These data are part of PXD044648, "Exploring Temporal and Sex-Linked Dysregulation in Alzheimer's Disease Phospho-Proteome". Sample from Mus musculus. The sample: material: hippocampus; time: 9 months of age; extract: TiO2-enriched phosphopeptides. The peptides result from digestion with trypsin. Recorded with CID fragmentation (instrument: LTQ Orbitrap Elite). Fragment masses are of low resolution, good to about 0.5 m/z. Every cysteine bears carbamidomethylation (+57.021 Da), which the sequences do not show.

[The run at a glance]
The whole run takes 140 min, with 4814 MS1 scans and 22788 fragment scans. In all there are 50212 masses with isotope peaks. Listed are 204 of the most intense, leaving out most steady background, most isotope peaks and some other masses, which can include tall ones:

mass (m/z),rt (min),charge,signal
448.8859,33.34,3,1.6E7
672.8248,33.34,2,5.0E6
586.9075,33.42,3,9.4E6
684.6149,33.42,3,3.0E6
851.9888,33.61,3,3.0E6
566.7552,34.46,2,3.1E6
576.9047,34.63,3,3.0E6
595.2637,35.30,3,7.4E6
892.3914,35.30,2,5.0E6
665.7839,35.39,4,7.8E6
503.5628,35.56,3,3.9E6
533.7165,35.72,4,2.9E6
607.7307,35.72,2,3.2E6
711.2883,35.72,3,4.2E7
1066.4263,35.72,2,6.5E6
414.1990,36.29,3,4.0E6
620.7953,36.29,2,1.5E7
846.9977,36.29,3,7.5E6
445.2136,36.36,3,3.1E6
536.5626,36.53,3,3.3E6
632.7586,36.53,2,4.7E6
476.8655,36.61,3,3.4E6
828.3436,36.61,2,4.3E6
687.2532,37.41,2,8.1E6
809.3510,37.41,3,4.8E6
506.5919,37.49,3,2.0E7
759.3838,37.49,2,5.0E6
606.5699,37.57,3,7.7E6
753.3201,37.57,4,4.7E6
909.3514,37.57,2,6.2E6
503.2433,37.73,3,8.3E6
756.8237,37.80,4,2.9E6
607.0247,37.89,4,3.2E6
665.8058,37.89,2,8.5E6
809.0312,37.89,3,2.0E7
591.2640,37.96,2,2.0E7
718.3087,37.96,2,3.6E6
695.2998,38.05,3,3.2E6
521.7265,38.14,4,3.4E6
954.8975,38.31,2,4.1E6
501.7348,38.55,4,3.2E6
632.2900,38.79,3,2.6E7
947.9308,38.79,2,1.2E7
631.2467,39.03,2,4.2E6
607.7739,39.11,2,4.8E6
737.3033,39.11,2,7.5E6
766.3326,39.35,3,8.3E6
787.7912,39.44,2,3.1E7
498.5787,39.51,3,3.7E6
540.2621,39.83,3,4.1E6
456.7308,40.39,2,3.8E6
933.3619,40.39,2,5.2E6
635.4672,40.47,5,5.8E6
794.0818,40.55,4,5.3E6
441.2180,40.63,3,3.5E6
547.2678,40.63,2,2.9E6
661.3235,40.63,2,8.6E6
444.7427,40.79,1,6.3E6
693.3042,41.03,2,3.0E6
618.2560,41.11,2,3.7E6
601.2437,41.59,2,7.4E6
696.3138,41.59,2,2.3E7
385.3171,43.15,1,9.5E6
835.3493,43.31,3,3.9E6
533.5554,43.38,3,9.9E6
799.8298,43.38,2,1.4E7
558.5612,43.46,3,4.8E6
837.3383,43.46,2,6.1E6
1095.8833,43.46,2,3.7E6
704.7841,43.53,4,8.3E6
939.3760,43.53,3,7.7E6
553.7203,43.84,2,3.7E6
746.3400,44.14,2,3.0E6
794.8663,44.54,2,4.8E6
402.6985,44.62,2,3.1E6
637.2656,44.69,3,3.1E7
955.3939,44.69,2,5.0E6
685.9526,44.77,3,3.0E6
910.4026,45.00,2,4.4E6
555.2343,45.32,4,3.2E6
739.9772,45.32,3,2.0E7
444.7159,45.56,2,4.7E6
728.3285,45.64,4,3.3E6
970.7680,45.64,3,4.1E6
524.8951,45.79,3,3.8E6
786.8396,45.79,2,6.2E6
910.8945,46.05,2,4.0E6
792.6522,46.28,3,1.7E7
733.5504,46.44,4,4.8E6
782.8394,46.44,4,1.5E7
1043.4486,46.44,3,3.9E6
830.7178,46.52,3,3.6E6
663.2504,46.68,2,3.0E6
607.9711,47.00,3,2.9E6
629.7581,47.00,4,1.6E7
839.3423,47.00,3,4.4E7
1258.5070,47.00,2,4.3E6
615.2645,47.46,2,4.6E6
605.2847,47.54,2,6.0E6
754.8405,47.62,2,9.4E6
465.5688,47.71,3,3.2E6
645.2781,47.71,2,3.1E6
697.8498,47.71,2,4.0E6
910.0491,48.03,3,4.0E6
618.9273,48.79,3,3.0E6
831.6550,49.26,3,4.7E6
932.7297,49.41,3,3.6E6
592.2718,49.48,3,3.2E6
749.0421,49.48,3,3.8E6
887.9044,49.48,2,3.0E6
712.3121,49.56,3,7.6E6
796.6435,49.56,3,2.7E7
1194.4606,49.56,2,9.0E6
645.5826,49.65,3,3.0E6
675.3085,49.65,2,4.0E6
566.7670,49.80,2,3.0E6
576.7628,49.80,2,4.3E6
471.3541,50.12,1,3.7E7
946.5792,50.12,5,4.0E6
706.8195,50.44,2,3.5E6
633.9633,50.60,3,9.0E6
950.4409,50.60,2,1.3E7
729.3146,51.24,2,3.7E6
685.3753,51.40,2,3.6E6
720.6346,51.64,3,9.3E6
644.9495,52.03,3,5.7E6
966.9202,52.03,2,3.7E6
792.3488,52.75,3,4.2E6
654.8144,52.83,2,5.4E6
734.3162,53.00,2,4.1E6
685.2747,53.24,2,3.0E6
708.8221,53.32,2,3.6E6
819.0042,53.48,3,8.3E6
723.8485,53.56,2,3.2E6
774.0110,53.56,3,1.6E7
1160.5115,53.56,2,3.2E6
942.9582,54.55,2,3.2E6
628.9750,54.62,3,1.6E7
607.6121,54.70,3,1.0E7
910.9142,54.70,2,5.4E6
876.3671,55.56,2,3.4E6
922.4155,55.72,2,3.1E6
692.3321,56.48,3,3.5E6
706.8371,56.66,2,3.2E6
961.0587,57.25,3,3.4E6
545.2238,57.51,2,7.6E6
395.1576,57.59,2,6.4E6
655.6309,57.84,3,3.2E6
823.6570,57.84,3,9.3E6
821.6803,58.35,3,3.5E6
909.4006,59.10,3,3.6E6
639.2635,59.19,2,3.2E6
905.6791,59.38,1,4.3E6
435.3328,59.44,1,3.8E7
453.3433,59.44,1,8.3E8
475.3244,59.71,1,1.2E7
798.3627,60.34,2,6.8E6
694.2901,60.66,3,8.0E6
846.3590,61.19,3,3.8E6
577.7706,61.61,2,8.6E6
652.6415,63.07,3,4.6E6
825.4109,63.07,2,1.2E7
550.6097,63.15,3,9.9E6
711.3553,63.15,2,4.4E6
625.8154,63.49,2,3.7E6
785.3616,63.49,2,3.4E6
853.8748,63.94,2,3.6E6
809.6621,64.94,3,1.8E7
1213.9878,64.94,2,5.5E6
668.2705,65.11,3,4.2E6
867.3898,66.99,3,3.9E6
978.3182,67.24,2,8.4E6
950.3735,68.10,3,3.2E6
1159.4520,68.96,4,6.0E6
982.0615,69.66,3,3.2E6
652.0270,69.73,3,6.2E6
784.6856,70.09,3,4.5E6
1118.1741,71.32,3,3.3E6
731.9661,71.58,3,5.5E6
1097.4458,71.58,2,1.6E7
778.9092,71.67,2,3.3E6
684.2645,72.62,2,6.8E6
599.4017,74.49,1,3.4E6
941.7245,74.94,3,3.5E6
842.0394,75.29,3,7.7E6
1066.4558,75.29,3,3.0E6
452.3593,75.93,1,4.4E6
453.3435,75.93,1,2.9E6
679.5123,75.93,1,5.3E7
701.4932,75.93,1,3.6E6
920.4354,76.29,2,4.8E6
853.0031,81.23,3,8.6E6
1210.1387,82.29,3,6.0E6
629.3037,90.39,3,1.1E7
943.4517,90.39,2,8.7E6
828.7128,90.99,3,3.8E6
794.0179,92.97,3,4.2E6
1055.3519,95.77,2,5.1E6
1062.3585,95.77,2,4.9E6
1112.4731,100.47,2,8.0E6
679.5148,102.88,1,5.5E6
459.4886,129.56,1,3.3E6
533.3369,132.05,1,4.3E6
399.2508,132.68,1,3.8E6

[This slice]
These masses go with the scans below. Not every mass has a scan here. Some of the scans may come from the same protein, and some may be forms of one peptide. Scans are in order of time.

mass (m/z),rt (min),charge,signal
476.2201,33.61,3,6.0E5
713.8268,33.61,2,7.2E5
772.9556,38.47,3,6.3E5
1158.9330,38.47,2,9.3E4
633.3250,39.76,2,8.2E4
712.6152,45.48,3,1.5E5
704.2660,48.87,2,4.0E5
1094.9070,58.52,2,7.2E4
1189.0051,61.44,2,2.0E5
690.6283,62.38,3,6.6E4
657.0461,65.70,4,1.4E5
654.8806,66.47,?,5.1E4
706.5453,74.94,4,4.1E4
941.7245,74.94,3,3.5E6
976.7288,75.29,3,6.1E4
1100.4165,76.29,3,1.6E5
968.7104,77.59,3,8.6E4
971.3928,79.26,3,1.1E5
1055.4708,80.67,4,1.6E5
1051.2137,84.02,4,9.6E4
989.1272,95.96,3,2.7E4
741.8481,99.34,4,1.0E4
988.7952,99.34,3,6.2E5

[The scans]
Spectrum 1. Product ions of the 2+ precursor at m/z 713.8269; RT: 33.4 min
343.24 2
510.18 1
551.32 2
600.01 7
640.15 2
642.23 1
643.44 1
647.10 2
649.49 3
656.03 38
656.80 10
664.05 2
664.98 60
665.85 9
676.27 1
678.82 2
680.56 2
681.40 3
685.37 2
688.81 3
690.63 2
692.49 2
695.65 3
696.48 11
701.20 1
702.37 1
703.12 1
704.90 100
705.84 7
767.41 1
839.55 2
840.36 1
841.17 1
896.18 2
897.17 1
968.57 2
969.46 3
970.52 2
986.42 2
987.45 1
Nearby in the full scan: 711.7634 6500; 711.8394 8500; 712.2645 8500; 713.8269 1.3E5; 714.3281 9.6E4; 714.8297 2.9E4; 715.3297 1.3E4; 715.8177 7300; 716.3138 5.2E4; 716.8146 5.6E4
Peak labels: 343.24 [y3], 600.01 [y10++], 649.49 [y11++], 664.98 [p-H3PO4++], 704.90 [p-H2O++], 896.18 [y7], 897.17 [y7 M+1], 986.42 [b9-H3PO4], 987.45 [b9-H3PO4 M+1]
Candidate: EVSSKEEQS[Phospho]PVK [very strong, 99%]
Protein: Microtubule-associated protein 1B (Map1b, P14873)

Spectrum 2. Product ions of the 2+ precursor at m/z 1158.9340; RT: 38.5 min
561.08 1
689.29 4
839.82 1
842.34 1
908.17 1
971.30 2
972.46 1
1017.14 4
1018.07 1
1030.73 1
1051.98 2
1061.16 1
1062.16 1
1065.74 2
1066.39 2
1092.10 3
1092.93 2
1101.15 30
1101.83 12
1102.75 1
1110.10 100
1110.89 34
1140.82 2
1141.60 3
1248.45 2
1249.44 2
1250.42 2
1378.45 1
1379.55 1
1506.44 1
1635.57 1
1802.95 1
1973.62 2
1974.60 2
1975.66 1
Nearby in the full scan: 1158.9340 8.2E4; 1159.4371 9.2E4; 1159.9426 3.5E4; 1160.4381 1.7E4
Peak labels: 689.29 [y6], 842.34 [b8-H3PO4], 971.30 [b9-H3PO4], 972.46 [b9-H3PO4 M+1], 1017.14 [y18-H3PO4++], 1066.39 [y18++], 1110.10 [p-H3PO4++], 1248.45 [y11], 1973.62 [b18-H3PO4], 1974.60 [b18-H3PO4 M+1]
Candidate: GEAEQS[Phospho]EEEGEEEDKAEDAR [very strong, 99%]
Protein: Microtubule-associated protein 1B (Map1b, P14873)

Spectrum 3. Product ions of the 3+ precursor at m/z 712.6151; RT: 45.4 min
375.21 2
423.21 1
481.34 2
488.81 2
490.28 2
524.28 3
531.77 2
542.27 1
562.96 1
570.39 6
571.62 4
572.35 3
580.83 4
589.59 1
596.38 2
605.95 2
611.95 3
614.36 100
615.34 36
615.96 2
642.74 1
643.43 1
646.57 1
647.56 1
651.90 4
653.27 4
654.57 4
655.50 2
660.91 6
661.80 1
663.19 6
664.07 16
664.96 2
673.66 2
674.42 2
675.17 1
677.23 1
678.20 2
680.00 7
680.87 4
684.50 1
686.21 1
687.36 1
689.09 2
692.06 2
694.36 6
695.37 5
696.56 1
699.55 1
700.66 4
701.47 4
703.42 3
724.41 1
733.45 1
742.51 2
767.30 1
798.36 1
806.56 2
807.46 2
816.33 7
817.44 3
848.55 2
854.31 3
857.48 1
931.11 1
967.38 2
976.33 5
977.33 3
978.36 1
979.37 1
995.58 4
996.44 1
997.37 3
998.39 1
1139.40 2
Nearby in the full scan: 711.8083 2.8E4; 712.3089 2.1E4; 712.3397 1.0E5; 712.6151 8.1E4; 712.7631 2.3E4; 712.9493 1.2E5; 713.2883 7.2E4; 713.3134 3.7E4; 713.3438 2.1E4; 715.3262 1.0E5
Peak labels: 488.81 [y7++], 524.28 [y4], 570.39 [y8++], 580.83 [b10++], 611.95 [b11-H3PO4++], 653.27 [y5], 660.91 [b11++], 664.07 [b16+++], 816.33 [y6], 817.44 [y6 M+1], 976.33 [y7], 977.33 [y7 M+1], 995.58 [b16++], 997.37 [b9], 998.39 [b9 M+1], 1139.40 [y8]
Candidate: TTRS[Phospho]PDTSAYCYETM[Oxidation]EK [moderate, 75%] or TTRSPDTS[Phospho]AYCYETM[Oxidation]EK [very weak, 10%] or TTRSPDT[Phospho]SAYCYETM[Oxidation]EK [very weak, 5%]
Protein: Microtubule-associated protein 1B (Map1b, P14873)

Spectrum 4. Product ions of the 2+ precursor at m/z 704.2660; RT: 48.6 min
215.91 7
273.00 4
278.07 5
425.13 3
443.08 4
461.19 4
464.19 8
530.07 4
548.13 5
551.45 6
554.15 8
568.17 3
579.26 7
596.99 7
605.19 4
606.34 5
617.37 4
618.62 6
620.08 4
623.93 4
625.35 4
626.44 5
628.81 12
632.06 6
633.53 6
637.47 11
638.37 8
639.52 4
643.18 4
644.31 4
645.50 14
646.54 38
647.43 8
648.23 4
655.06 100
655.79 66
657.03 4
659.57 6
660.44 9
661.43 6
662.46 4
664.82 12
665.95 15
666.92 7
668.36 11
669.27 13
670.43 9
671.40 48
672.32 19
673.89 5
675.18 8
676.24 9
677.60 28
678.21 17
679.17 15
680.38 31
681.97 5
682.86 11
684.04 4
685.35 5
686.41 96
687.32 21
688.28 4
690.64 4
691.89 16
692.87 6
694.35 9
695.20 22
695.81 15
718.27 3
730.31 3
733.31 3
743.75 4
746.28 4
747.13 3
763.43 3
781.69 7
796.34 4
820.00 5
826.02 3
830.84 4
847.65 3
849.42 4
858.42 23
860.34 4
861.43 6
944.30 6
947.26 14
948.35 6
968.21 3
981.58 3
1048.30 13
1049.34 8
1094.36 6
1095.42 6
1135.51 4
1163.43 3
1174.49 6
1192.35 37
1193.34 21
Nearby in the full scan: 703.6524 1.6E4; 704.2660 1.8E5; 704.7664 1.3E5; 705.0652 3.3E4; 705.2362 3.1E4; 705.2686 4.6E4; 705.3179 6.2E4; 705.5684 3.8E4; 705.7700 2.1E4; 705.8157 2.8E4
Peak labels: 215.91 [b2], 273.00 [b3], 278.07 [y2], 443.08 [b5-H2O], 461.19 [b5], 464.19 [y3], 530.07 [b6-H2O], 548.13 [b6], 579.26 [y4], 644.31 [b7-H2O], 655.06 [p-H3PO4++], 695.20 [p-H2O++], 746.28 [y5], 849.42 [y7-H3PO4], 860.34 [y6], 944.30 [b9], 947.26 [y7], 948.35 [y7 M+1], 1048.30 [y8], 1049.34 [y8 M+1], 1094.36 [y10-H3PO4], 1163.43 [b11-H3PO4], 1192.35 [y10], 1193.34 [y10 M+1]
Candidate: SQGSTSNS[Phospho]DWMK [very strong, 98%]
Protein: Microtubule-associated protein 1B (Map1b, P14873)

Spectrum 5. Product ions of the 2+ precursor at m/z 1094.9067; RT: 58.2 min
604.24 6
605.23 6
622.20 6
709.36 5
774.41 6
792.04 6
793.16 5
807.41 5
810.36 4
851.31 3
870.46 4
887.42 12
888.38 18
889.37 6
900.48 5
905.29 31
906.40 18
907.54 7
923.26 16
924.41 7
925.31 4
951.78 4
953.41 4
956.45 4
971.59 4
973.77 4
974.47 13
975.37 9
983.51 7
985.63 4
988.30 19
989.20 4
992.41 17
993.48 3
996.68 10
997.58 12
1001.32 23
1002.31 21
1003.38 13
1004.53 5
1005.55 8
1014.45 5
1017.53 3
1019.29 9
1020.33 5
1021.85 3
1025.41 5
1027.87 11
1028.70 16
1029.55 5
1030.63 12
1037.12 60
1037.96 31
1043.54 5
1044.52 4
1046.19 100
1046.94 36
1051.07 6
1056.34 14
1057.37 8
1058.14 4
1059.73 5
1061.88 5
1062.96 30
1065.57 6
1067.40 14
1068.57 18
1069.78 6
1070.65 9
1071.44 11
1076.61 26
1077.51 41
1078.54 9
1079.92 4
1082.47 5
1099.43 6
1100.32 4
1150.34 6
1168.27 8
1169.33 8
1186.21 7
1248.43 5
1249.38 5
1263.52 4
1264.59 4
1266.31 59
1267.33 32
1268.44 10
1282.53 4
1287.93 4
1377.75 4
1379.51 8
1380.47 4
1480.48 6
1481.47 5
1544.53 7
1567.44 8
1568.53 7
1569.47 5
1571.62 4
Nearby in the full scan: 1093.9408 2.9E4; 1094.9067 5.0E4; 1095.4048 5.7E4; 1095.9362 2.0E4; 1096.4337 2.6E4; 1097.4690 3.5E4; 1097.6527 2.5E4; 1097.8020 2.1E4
Peak labels: 604.24 [b6-H2O], 622.20 [b6], 709.36 [b7], 807.41 [y7-H3PO4], 810.36 [b8], 905.29 [y7], 906.40 [y7 M+1], 923.26 [b9], 924.41 [b9 M+1], 992.41 [b10-H3PO4], 993.48 [b10-H3PO4 M+1], 1001.32 [y9-H3PO4], 1037.12 [y18++], 1046.19 [p-H3PO4++], 1099.43 [y9], 1100.32 [y9 M+1], 1168.27 [y10-H3PO4], 1248.43 [y10-H2O], 1266.31 [y10], 1267.33 [y10 M+1], 1379.51 [y11], 1380.47 [y11 M+1], 1480.48 [y12], 1481.47 [y12 M+1], 1567.44 [y13], 1568.53 [y13 M+1], 1571.62 [b15-H3PO4]
Candidate: DYNASASTIS[Phospho]PPSS[Phospho]MEEDK [weak, 55%] or DYNASASTIS[Phospho]PPS[Phospho]SMEEDK [weak, 40%]
Protein: Microtubule-associated protein 1B (Map1b, P14873)

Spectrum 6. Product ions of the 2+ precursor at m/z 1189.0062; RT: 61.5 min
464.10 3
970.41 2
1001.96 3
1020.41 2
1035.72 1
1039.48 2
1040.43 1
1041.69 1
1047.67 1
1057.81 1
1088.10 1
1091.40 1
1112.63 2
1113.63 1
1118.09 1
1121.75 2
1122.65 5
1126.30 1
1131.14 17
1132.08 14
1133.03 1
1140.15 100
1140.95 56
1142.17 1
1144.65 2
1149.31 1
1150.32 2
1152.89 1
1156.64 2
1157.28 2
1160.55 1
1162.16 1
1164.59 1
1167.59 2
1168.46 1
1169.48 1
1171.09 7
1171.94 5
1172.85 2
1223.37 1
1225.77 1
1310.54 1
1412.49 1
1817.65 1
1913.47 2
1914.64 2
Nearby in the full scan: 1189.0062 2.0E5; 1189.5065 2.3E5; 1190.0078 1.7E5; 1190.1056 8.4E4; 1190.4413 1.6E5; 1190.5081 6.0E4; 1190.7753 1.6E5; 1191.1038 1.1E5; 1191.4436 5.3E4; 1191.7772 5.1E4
Peak labels: 464.10 [y3], 1039.48 [b9-H3PO4], 1040.43 [b9-H3PO4 M+1], 1112.63 [y10], 1113.63 [y10 M+1], 1140.15 [p-H3PO4++], 1167.59 [b10-H3PO4], 1168.46 [b10-H3PO4 M+1], 1412.49 [b13-H3PO4], 1913.47 [b17], 1914.64 [b17 M+1]
Candidate: IAELEEERS[Phospho]QGSTSNSDWMK [weak, 60%] or IAELEEERSQGS[Phospho]TSNSDWMK [very weak, 10%] or IAELEEERSQGSTS[Phospho]NSDWMK [very weak, 5%] or IAELEEERSQGST[Phospho]SNSDWMK [very weak, 5%]
Protein: Microtubule-associated protein 1B (Map1b, P14873)

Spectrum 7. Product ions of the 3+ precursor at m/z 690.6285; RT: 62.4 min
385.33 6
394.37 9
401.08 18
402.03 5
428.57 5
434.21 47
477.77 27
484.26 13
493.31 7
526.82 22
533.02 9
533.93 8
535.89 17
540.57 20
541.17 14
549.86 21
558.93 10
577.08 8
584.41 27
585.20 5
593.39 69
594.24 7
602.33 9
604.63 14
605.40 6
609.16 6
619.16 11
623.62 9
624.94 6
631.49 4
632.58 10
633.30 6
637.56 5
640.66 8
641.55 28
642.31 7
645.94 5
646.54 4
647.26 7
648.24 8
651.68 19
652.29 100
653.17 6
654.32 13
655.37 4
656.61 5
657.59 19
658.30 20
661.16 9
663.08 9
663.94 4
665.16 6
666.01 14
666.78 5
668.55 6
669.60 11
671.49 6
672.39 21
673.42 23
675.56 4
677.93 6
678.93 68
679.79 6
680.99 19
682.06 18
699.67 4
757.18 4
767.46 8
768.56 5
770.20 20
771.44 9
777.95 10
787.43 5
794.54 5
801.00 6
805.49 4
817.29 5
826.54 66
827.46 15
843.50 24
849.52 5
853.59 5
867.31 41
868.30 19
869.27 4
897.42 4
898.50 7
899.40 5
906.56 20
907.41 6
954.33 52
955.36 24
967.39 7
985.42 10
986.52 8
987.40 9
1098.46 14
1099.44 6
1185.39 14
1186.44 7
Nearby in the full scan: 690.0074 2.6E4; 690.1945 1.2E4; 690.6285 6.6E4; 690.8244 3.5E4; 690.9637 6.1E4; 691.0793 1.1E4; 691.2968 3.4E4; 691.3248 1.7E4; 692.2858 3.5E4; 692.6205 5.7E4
Peak labels: 401.08 [b3-H2O], 402.03 [b3-H2O M+1], 434.21 [y7++], 477.77 [y8++], 541.17 [y4-NH3], 549.86 [b9-H2O++], 558.93 [b9++], 593.39 [b10-H2O++], 602.33 [b10++ or y11-H3PO4++], 651.68 [y11++], 654.32 [b5-H2O], 655.37 [b5-H2O M+1], 658.30 [p-H3PO4+++], 672.39 [b5 or y6-H3PO4], 673.42 [y5], 770.20 [y6], 777.95 [y13++], 826.54 [y14++], 867.31 [y7], 868.30 [y7 M+1], 906.56 [y15++], 954.33 [y8], 955.36 [y8 M+1]
Candidate: EECPRPM[Oxidation]SISPPDFS[Phospho]PK [very strong, 99%]
Protein: Microtubule-associated protein 1B (Map1b, P14873)

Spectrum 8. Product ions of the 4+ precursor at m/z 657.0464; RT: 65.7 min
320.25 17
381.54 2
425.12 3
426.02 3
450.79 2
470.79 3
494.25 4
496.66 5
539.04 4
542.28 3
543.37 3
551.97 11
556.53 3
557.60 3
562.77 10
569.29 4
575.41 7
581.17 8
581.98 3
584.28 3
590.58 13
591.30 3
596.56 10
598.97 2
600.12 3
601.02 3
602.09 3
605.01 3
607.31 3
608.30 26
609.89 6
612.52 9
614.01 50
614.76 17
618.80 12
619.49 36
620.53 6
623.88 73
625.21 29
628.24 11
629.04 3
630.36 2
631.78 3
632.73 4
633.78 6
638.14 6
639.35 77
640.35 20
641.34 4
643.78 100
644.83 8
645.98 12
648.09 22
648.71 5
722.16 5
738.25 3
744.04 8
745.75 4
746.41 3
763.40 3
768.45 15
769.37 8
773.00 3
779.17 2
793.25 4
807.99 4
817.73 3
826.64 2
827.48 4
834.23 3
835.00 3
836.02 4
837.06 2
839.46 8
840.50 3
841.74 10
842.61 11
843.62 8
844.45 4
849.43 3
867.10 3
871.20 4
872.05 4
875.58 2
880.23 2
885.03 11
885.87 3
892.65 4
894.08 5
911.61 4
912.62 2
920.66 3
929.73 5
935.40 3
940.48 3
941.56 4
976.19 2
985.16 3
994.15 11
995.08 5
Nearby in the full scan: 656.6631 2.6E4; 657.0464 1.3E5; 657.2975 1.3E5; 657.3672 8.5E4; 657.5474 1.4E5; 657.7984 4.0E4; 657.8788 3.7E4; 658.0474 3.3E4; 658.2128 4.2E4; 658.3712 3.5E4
Peak labels: 320.25 [y5++], 542.28 [y4], 581.17 [b6], 581.98 [b6 M+1], 639.35 [y5], 640.35 [y5 M+1], 744.04 [y14-H2O++], 768.45 [y6], 769.37 [y6 M+1], 839.46 [y7], 840.50 [y7 M+1], 885.03 [b18-H2O++], 940.48 [y8], 994.15 [b20++]
Candidate: ETAAAHQASSS[Phospho]PPIDAATAEPYGFR [weak, 55%] or ETAAAHQASS[Phospho]SPPIDAATAEPYGFR [very weak, 20%] or ETAAAHQAS[Phospho]SSPPIDAATAEPYGFR [very weak, 15%]
Protein: Microtubule-associated protein 1B (Map1b, P14873)

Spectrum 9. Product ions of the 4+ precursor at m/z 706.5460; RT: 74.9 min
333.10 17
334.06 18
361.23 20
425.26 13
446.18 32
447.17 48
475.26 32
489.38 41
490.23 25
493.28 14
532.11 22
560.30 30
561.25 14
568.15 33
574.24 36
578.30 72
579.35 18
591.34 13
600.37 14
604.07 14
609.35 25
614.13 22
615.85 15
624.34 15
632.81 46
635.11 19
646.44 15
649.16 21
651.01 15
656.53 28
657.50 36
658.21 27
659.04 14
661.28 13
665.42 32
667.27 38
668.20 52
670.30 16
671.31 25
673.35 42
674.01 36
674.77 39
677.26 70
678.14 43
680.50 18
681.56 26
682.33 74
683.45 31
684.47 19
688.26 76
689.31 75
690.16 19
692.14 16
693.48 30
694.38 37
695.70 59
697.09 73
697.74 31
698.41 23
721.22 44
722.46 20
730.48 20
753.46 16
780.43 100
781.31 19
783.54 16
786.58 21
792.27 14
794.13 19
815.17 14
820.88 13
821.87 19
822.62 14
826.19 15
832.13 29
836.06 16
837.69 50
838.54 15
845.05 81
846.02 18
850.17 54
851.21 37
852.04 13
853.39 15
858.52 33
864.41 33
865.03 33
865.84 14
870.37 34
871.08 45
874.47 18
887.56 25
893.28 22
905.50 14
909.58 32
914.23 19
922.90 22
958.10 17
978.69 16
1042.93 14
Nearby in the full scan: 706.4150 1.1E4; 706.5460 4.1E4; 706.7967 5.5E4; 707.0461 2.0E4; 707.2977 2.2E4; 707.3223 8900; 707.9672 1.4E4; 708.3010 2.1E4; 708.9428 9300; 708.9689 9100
Peak labels: 361.23 [y3 or y6++], 475.26 [y4], 574.24 [y5], 677.26 [b6], 682.33 [p-H3PO4++++], 721.22 [y6], 780.43 [y13++], 845.05 [y14++], 850.17 [y7], 851.21 [y7 M+1], 909.58 [y15++]
Candidate: DVMSDETNNEETES[Phospho]PSQEFVNITK [strong, 90%] or DVMSDETNNEETESPS[Phospho]QEFVNITK [very weak, 5%]
Protein: Microtubule-associated protein 1B (Map1b, P14873)

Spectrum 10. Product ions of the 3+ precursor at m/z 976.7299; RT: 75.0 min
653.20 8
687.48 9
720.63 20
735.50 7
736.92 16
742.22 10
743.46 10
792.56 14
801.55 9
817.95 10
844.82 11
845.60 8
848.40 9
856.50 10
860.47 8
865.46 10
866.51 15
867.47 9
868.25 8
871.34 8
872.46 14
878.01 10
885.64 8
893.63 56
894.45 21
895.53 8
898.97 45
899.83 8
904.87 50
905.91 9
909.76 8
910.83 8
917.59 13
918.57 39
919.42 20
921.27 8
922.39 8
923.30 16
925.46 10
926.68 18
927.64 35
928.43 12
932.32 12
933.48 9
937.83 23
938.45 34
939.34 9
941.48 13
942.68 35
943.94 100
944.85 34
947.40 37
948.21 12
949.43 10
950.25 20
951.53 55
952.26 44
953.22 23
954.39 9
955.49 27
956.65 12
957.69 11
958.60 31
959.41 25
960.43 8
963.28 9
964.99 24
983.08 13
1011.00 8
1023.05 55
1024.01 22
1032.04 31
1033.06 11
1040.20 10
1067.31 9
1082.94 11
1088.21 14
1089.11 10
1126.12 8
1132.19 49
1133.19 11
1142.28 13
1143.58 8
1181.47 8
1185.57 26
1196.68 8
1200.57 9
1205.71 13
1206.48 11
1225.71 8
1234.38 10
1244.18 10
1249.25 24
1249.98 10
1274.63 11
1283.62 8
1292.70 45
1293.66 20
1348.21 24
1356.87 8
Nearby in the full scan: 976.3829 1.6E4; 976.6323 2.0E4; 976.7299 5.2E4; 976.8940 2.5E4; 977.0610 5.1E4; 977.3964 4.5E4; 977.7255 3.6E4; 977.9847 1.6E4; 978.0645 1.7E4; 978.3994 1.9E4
Peak labels: 736.92 [y12++], 742.22 [y6], 801.55 [y13++], 865.46 [y14++], 893.63 [y15++], 904.87 [y23+++], 918.57 [y16-H3PO4++], 925.46 [b16++ or y8-NH3], 942.68 [y8], 943.94 [p-H3PO4+++], 1032.04 [y17++], 1132.19 [y19++], 1181.47 [b11-H2O], 1205.71 [y20++], 1249.25 [y21++], 1283.62 [y22-H2O++], 1292.70 [y22++], 1356.87 [y23++]
Candidate: SEQSSM[Oxidation]SIEFGQES[Phospho]PEHSLAM[Oxidation]DFSR [strong, 95%]
Protein: Microtubule-associated protein 1B (Map1b, P14873)

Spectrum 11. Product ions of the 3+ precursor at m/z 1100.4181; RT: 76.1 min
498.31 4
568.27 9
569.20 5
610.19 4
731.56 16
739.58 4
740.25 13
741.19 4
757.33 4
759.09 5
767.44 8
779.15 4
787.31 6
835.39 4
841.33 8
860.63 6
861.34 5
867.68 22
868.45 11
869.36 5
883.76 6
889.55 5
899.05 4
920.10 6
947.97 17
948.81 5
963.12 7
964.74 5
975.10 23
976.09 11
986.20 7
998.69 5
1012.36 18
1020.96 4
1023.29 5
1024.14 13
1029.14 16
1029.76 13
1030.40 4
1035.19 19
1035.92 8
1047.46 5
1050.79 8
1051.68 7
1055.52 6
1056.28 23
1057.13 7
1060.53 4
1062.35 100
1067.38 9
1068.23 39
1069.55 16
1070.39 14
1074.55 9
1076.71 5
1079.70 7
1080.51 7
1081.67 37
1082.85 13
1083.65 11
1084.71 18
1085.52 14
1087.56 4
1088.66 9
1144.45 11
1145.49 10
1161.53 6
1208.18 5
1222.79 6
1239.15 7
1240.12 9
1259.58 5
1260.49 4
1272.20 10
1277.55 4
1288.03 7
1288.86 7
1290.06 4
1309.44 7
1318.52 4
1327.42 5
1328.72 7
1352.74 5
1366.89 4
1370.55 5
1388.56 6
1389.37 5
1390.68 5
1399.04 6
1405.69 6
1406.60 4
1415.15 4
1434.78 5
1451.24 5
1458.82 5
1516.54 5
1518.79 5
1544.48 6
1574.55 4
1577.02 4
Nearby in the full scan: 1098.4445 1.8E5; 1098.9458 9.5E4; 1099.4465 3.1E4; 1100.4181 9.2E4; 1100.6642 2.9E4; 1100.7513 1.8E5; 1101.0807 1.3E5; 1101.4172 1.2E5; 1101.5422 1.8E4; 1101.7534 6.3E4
Peak labels: 568.27 [y4], 740.25 [y6], 741.19 [y6 M+1], 757.33 [b7], 767.44 [b14++], 841.33 [y7], 883.76 [y14++], 947.97 [y16++], 1012.36 [y17++], 1020.96 [y18-H3PO4++], 1068.23 [p-H3PO4+++], 1081.67 [b19++], 1144.45 [b10-NH3], 1161.53 [b10], 1272.20 [y21++], 1399.04 [b25-H3PO4++], 1405.69 [b12], 1406.60 [b12 M+1], 1544.48 [y12-H2O]
Candidate: QGVDDIEKFEDEGAGFEES[Phospho]S[Phospho]ETGDYEEK [strong, 85%] or QGVDDIEKFEDEGAGFEES[Phospho]SET[Phospho]GDYEEK [very weak, 10%]
Protein: Microtubule-associated protein 1B (Map1b, P14873)

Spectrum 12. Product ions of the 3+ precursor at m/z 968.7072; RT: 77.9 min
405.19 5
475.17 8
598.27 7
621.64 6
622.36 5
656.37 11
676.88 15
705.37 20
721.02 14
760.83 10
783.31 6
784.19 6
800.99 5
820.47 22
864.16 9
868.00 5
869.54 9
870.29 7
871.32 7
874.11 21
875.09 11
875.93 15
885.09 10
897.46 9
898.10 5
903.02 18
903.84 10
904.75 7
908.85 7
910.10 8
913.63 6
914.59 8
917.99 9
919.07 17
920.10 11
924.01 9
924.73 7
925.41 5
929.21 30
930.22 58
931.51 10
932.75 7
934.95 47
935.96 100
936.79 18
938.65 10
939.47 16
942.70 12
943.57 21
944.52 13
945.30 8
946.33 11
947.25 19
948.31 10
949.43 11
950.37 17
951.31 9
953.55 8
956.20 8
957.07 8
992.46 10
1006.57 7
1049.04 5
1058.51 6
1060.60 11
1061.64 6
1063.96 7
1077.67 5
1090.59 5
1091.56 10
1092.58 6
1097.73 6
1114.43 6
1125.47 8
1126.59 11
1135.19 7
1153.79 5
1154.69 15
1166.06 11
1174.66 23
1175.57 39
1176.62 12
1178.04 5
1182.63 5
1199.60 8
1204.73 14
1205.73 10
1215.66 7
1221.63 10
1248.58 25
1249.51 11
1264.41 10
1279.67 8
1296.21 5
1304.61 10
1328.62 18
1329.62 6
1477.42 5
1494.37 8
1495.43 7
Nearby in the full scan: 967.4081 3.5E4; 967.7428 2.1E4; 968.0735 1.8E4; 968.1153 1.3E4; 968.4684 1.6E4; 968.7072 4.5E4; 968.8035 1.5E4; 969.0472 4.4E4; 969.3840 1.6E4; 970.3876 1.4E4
Peak labels: 705.37 [y11++], 721.02 [y12-H3PO4++], 820.47 [y13++], 885.09 [y14++], 924.01 [b16++], 930.22 [y7], 935.96 [p-H3PO4+++], 949.43 [y15++], 1006.57 [y16++], 1058.51 [y8], 1063.96 [y17++], 1114.43 [y18++], 1175.57 [b20++]
Candidate: DVMSDETN[Deamidated]NEETES[Phospho]PSQEFVNIT[Phospho]K [very weak, 35%] or DVMSDETNN[Deamidated]EETES[Phospho]PSQEFVNIT[Phospho]K [very weak, 35%] or DVMSDETNNEETES[Phospho]PSQEFVNIT[Phospho]K via the M+1 peak [very weak, 10%] or DVMSDETNNEETES[Phospho]PS[Phospho]QEFVNITK via the M+1 peak [very weak, 5%]
Protein: Microtubule-associated protein 1B (Map1b, P14873)

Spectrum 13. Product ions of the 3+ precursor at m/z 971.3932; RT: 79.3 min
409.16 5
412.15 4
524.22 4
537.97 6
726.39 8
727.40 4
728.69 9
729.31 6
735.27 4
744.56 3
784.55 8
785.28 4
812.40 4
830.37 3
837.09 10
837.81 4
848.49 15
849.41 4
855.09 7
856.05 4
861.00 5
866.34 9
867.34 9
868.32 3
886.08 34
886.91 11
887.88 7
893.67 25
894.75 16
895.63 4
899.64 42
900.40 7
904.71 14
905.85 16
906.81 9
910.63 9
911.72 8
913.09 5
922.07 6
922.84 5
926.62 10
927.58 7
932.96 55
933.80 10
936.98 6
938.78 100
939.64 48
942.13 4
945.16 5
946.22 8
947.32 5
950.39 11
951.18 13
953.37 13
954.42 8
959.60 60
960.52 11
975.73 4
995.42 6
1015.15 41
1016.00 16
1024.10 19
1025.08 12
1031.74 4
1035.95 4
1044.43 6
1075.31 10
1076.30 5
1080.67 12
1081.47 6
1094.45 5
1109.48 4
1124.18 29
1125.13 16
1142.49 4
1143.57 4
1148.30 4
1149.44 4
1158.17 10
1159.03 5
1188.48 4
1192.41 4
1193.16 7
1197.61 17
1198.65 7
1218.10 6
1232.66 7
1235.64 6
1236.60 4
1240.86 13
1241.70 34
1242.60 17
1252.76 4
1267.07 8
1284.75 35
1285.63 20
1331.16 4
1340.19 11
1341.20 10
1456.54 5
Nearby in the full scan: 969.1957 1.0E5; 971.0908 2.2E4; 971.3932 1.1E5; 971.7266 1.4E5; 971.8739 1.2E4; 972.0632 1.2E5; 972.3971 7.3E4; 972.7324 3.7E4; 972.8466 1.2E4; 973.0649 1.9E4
Relative to scan 10, this peptide measures about 16.01 Da lighter. Moved by the same mass, divided by the ion's charge: scan 10's y6 to 726.39, y8 to 926.62, y15++ to 886.08, y17++ to 1024.10, y19++ to 1124.18.
Peak labels: 409.16 [y3], 524.22 [y4], 726.39 [y6], 727.40 [y6 M+1], 728.69 [y12++ or b13++], 735.27 [b7-H2O], 744.56 [y13-H3PO4++], 784.55 [y13-H2O++], 837.09 [y15-H3PO4++], 848.49 [y14-H2O++ or b8-H2O], 861.00 [b15++], 866.34 [b8], 886.08 [y15++], 899.64 [y23+++], 910.63 [y16-H3PO4++], 926.62 [y8], 927.58 [y8 M+1], 938.78 [p-H3PO4+++], 945.16 [b17-H3PO4++], 959.60 [y16++], 995.42 [b9], 1015.15 [y17-H2O++], 1024.10 [y17++], 1075.31 [y19-H3PO4++], 1080.67 [y18++ or b20-H3PO4++], 1124.18 [y19++], 1142.49 [b10], 1197.61 [y20++], 1235.64 [y22-H3PO4++], 1240.86 [y21++], 1284.75 [y22++]
Candidate: SEQSSM[Oxidation]SIEFGQES[Phospho]PEHSLAMDFSR [strong, 90%] or SEQSSM[Oxidation]SIEFGQESPEHS[Phospho]LAMDFSR [very weak, 5%]
Protein: Microtubule-associated protein 1B (Map1b, P14873)

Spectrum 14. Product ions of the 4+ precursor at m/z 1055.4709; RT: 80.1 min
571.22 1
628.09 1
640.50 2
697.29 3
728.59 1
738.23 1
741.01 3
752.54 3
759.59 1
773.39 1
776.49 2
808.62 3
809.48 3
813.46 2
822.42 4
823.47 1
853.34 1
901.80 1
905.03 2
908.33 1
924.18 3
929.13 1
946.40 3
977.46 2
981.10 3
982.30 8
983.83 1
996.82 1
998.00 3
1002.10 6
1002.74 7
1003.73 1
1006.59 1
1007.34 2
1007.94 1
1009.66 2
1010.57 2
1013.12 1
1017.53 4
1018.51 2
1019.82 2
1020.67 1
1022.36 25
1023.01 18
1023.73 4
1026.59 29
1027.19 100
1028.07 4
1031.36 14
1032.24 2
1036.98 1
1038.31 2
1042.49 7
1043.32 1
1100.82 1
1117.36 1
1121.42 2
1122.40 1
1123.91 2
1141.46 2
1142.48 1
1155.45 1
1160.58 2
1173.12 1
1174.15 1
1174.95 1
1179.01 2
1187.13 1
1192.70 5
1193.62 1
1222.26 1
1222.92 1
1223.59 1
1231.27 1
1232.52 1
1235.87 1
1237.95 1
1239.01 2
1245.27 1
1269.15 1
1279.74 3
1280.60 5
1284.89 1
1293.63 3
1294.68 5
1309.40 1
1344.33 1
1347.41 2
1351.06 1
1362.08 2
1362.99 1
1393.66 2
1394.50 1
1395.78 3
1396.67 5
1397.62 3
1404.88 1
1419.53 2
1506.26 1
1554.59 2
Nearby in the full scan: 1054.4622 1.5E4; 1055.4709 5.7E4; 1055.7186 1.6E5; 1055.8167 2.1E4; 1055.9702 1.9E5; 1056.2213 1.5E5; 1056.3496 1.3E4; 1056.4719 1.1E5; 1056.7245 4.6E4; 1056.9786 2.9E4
Peak labels: 697.29 [y12++], 741.01 [y13++], 822.42 [y14++], 1017.53 [b20-H3PO4++], 1031.36 [p-H3PO4++++], 1121.42 [y20++], 1293.63 [y23++]
Candidate: QS[Phospho]PDHPTLGASVLHITENGPTEVDYSPSDIQDS[Phospho]SLSHK [very weak, 35%] or QS[Phospho]PDHPTLGASVLHITENGPTEVDYSPSDIQDSSLS[Phospho]HK [very weak, 20%] or QS[Phospho]PDHPTLGASVLHITENGPTEVDYSPSDIQDSS[Phospho]LSHK [very weak, 15%] or QS[Phospho]PDHPTLGASVLHITENGPTEVDYSPS[Phospho]DIQDSSLSHK [very weak, 5%]
Protein: Microtubule-associated protein 1B (Map1b, P14873), if the peptide is right

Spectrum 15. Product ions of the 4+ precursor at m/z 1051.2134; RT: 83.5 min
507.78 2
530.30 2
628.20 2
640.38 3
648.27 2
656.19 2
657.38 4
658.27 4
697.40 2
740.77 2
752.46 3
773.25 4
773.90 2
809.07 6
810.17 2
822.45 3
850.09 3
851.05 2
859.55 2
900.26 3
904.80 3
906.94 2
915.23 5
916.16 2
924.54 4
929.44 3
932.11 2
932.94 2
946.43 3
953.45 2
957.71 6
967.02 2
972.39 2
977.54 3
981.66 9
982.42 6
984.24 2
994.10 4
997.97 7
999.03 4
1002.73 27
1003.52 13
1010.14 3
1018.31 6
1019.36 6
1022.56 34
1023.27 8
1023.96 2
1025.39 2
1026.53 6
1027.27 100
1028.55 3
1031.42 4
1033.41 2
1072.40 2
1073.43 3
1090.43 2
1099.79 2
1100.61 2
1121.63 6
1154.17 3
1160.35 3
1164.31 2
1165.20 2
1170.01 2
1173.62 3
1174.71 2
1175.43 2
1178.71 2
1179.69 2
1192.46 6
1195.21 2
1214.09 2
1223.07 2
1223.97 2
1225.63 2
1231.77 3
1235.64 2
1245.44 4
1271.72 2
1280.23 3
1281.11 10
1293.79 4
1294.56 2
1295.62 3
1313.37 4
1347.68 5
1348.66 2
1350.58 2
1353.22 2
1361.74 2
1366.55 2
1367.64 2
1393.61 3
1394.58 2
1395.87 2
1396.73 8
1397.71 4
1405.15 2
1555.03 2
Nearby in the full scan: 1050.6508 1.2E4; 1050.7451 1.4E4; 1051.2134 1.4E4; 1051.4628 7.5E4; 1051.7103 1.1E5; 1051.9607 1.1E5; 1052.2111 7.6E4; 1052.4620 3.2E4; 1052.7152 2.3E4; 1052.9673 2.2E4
Peak labels: 628.20 [b5], 640.38 [y6-H2O], 658.27 [y6], 1121.63 [y20++], 1280.23 [b24++], 1293.79 [y23++], 1295.62 [y12-H2O], 1366.55 [b13], 1367.64 [b13 M+1]
Candidate: [Gln->pyro-Glu]-QS[Phospho]PDHPTLGASVLHITENGPTEVDYS[Phospho]PSDIQDSSLSHK [weak, 45%] or [Gln->pyro-Glu]-QS[Phospho]PDHPTLGASVLHITENGPTEVDYSPS[Phospho]DIQDSSLSHK [very weak, 30%]
Protein: Microtubule-associated protein 1B (Map1b, P14873), if the peptide is right

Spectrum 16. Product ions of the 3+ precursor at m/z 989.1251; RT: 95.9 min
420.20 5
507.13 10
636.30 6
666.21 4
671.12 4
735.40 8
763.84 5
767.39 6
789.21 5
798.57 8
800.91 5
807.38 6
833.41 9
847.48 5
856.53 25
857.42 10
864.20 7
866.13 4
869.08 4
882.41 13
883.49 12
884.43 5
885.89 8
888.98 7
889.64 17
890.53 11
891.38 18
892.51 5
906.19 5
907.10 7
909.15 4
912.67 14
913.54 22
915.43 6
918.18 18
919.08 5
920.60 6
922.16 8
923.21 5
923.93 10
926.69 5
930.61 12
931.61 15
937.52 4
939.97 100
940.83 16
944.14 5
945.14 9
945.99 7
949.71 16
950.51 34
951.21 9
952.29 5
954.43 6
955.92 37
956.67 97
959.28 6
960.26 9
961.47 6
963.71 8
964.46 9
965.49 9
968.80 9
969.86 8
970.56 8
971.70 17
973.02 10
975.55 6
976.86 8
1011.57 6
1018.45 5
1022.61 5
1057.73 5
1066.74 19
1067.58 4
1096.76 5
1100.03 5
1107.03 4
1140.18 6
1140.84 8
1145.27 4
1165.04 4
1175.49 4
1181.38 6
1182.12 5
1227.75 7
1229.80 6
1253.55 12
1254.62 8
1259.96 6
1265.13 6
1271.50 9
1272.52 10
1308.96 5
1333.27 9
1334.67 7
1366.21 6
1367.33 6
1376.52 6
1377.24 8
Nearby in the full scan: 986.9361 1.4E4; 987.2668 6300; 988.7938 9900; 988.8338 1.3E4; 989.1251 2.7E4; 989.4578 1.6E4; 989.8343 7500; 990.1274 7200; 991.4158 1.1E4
Peak labels: 420.20 [y4], 507.13 [y5], 735.40 [b7-H3PO4 or y13-H3PO4++], 767.39 [y7], 798.57 [b15-H3PO4++], 807.38 [y15-H3PO4++], 833.41 [b7], 856.53 [y15++], 882.41 [y8], 918.18 [y24+++], 930.61 [b8], 1066.74 [y19++], 1253.55 [b11 or y11-H2O], 1271.50 [y11], 1333.27 [y23++], 1366.21 [b24++], 1376.52 [y24++]
Candidate: VLSPLRS[Phospho]PPLLGSES[Phospho]PYEDFLSADSK via the M+1 peak [weak, 40%] or VLS[Phospho]PLRSPPLLGSES[Phospho]PYEDFLSADSK via the M+1 peak [weak, 40%] or VLSPLRS[Phospho]PPLLGS[Phospho]ESPYEDFLSADSK via the M+1 peak [very weak, 5%] or VLS[Phospho]PLRSPPLLGS[Phospho]ESPYEDFLSADSK via the M+1 peak [very weak, 5%]
Protein: Microtubule-associated protein 1B (Map1b, P14873)

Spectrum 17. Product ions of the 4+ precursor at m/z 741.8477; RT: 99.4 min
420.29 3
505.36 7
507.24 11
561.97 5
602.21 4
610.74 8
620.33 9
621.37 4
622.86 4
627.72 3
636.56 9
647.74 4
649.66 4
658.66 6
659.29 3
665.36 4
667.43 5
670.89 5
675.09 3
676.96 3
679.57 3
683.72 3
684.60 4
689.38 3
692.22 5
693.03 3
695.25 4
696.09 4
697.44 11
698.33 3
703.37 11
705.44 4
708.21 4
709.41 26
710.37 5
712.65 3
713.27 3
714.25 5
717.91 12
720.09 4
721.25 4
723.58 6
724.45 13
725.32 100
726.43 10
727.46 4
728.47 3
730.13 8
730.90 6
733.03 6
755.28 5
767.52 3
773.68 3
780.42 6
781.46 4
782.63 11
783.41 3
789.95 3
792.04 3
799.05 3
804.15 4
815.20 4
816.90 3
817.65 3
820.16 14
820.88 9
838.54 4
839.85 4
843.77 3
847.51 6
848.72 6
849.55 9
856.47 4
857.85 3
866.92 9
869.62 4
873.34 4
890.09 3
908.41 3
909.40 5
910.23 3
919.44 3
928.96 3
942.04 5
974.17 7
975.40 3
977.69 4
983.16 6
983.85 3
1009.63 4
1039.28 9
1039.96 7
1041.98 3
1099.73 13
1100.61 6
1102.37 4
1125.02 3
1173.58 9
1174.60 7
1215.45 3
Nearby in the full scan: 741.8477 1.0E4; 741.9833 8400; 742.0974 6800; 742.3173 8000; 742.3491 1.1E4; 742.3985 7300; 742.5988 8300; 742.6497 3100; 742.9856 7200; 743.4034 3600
Peak labels: 420.29 [y4], 507.24 [y5], 620.33 [y6], 621.37 [y6 M+1], 636.56 [y11++], 1099.73 [b19++]
Candidate: VLS[Phospho]PLRS[Phospho]PPLLGSESPYEDFLSADSK [strong, 90%]
Protein: Microtubule-associated protein 1B (Map1b, P14873)

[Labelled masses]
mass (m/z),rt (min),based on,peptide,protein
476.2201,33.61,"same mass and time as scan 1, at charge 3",EVSSKEEQS[Phospho]PVK,Map1b
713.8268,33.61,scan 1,EVSSKEEQS[Phospho]PVK,Map1b
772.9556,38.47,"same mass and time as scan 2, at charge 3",GEAEQS[Phospho]EEEGEEEDKAEDAR,Map1b
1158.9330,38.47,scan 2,GEAEQS[Phospho]EEEGEEEDKAEDAR,Map1b
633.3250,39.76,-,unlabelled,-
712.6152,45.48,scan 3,TTRS[Phospho]PDTSAYCYETM[Oxidation]EK (site uncertain),Map1b
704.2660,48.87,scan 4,SQGSTSNS[Phospho]DWMK,Map1b
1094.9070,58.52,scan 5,DYNASASTIS[Phospho]PPSS[Phospho]MEEDK (site uncertain),Map1b
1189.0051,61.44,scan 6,IAELEEERS[Phospho]QGSTSNSDWMK (site uncertain),Map1b
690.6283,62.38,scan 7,EECPRPM[Oxidation]SISPPDFS[Phospho]PK,Map1b
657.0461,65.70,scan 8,ETAAAHQASSS[Phospho]PPIDAATAEPYGFR (site uncertain),Map1b
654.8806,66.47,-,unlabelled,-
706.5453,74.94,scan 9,DVMSDETNNEETES[Phospho]PSQEFVNITK (site uncertain),Map1b
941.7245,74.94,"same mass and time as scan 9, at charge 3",DVMSDETNNEETES[Phospho]PSQEFVNITK (site uncertain),Map1b
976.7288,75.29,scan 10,SEQSSM[Oxidation]SIEFGQES[Phospho]PEHSLAM[Oxidation]DFSR,Map1b
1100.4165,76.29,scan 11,QGVDDIEKFEDEGAGFEES[Phospho]S[Phospho]ETGDYEEK (site uncertain),Map1b
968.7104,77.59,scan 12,DVMSDETN[Deamidated]NEETES[Phospho]PSQEFVNIT[Phospho]K (modification uncertain),Map1b
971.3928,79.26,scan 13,SEQSSM[Oxidation]SIEFGQES[Phospho]PEHSLAMDFSR (site uncertain),Map1b
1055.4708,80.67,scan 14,QS[Phospho]PDHPTLGASVLHITENGPTEVDYSPSDIQDS[Phospho]SLSHK (only a guess),"Map1b, if the peptide is right"
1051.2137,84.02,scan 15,[Gln->pyro-Glu]-QS[Phospho]PDHPTLGASVLHITENGPTEVDYS[Phospho]PSDIQDSSLSHK (only a guess),"Map1b, if the peptide is right"
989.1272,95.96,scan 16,VLSPLRS[Phospho]PPLLGSES[Phospho]PYEDFLSADSK via the M+1 peak (site uncertain),Map1b
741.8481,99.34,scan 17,VLS[Phospho]PLRS[Phospho]PPLLGSESPYEDFLSADSK,Map1b
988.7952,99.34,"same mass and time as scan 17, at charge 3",VLS[Phospho]PLRS[Phospho]PPLLGSESPYEDFLSADSK,Map1b

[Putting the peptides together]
- Scans 1, 2, 3, 4, 5, 6, 7, 8, 9, 10, 11, 12, 13, 16 and 17: 12 peptides of Microtubule-associated protein 1B (Map1b, P14873). These scans cover residues 328-347, 606-617, 915-942, 1008-1027, 1138-1161, 1195-1213, 1389-1414, 1607-1623, 1636-1660, 1805-1829 and 2027-2043 of its 2464 residues. Scans 14 and 15 may belong here too.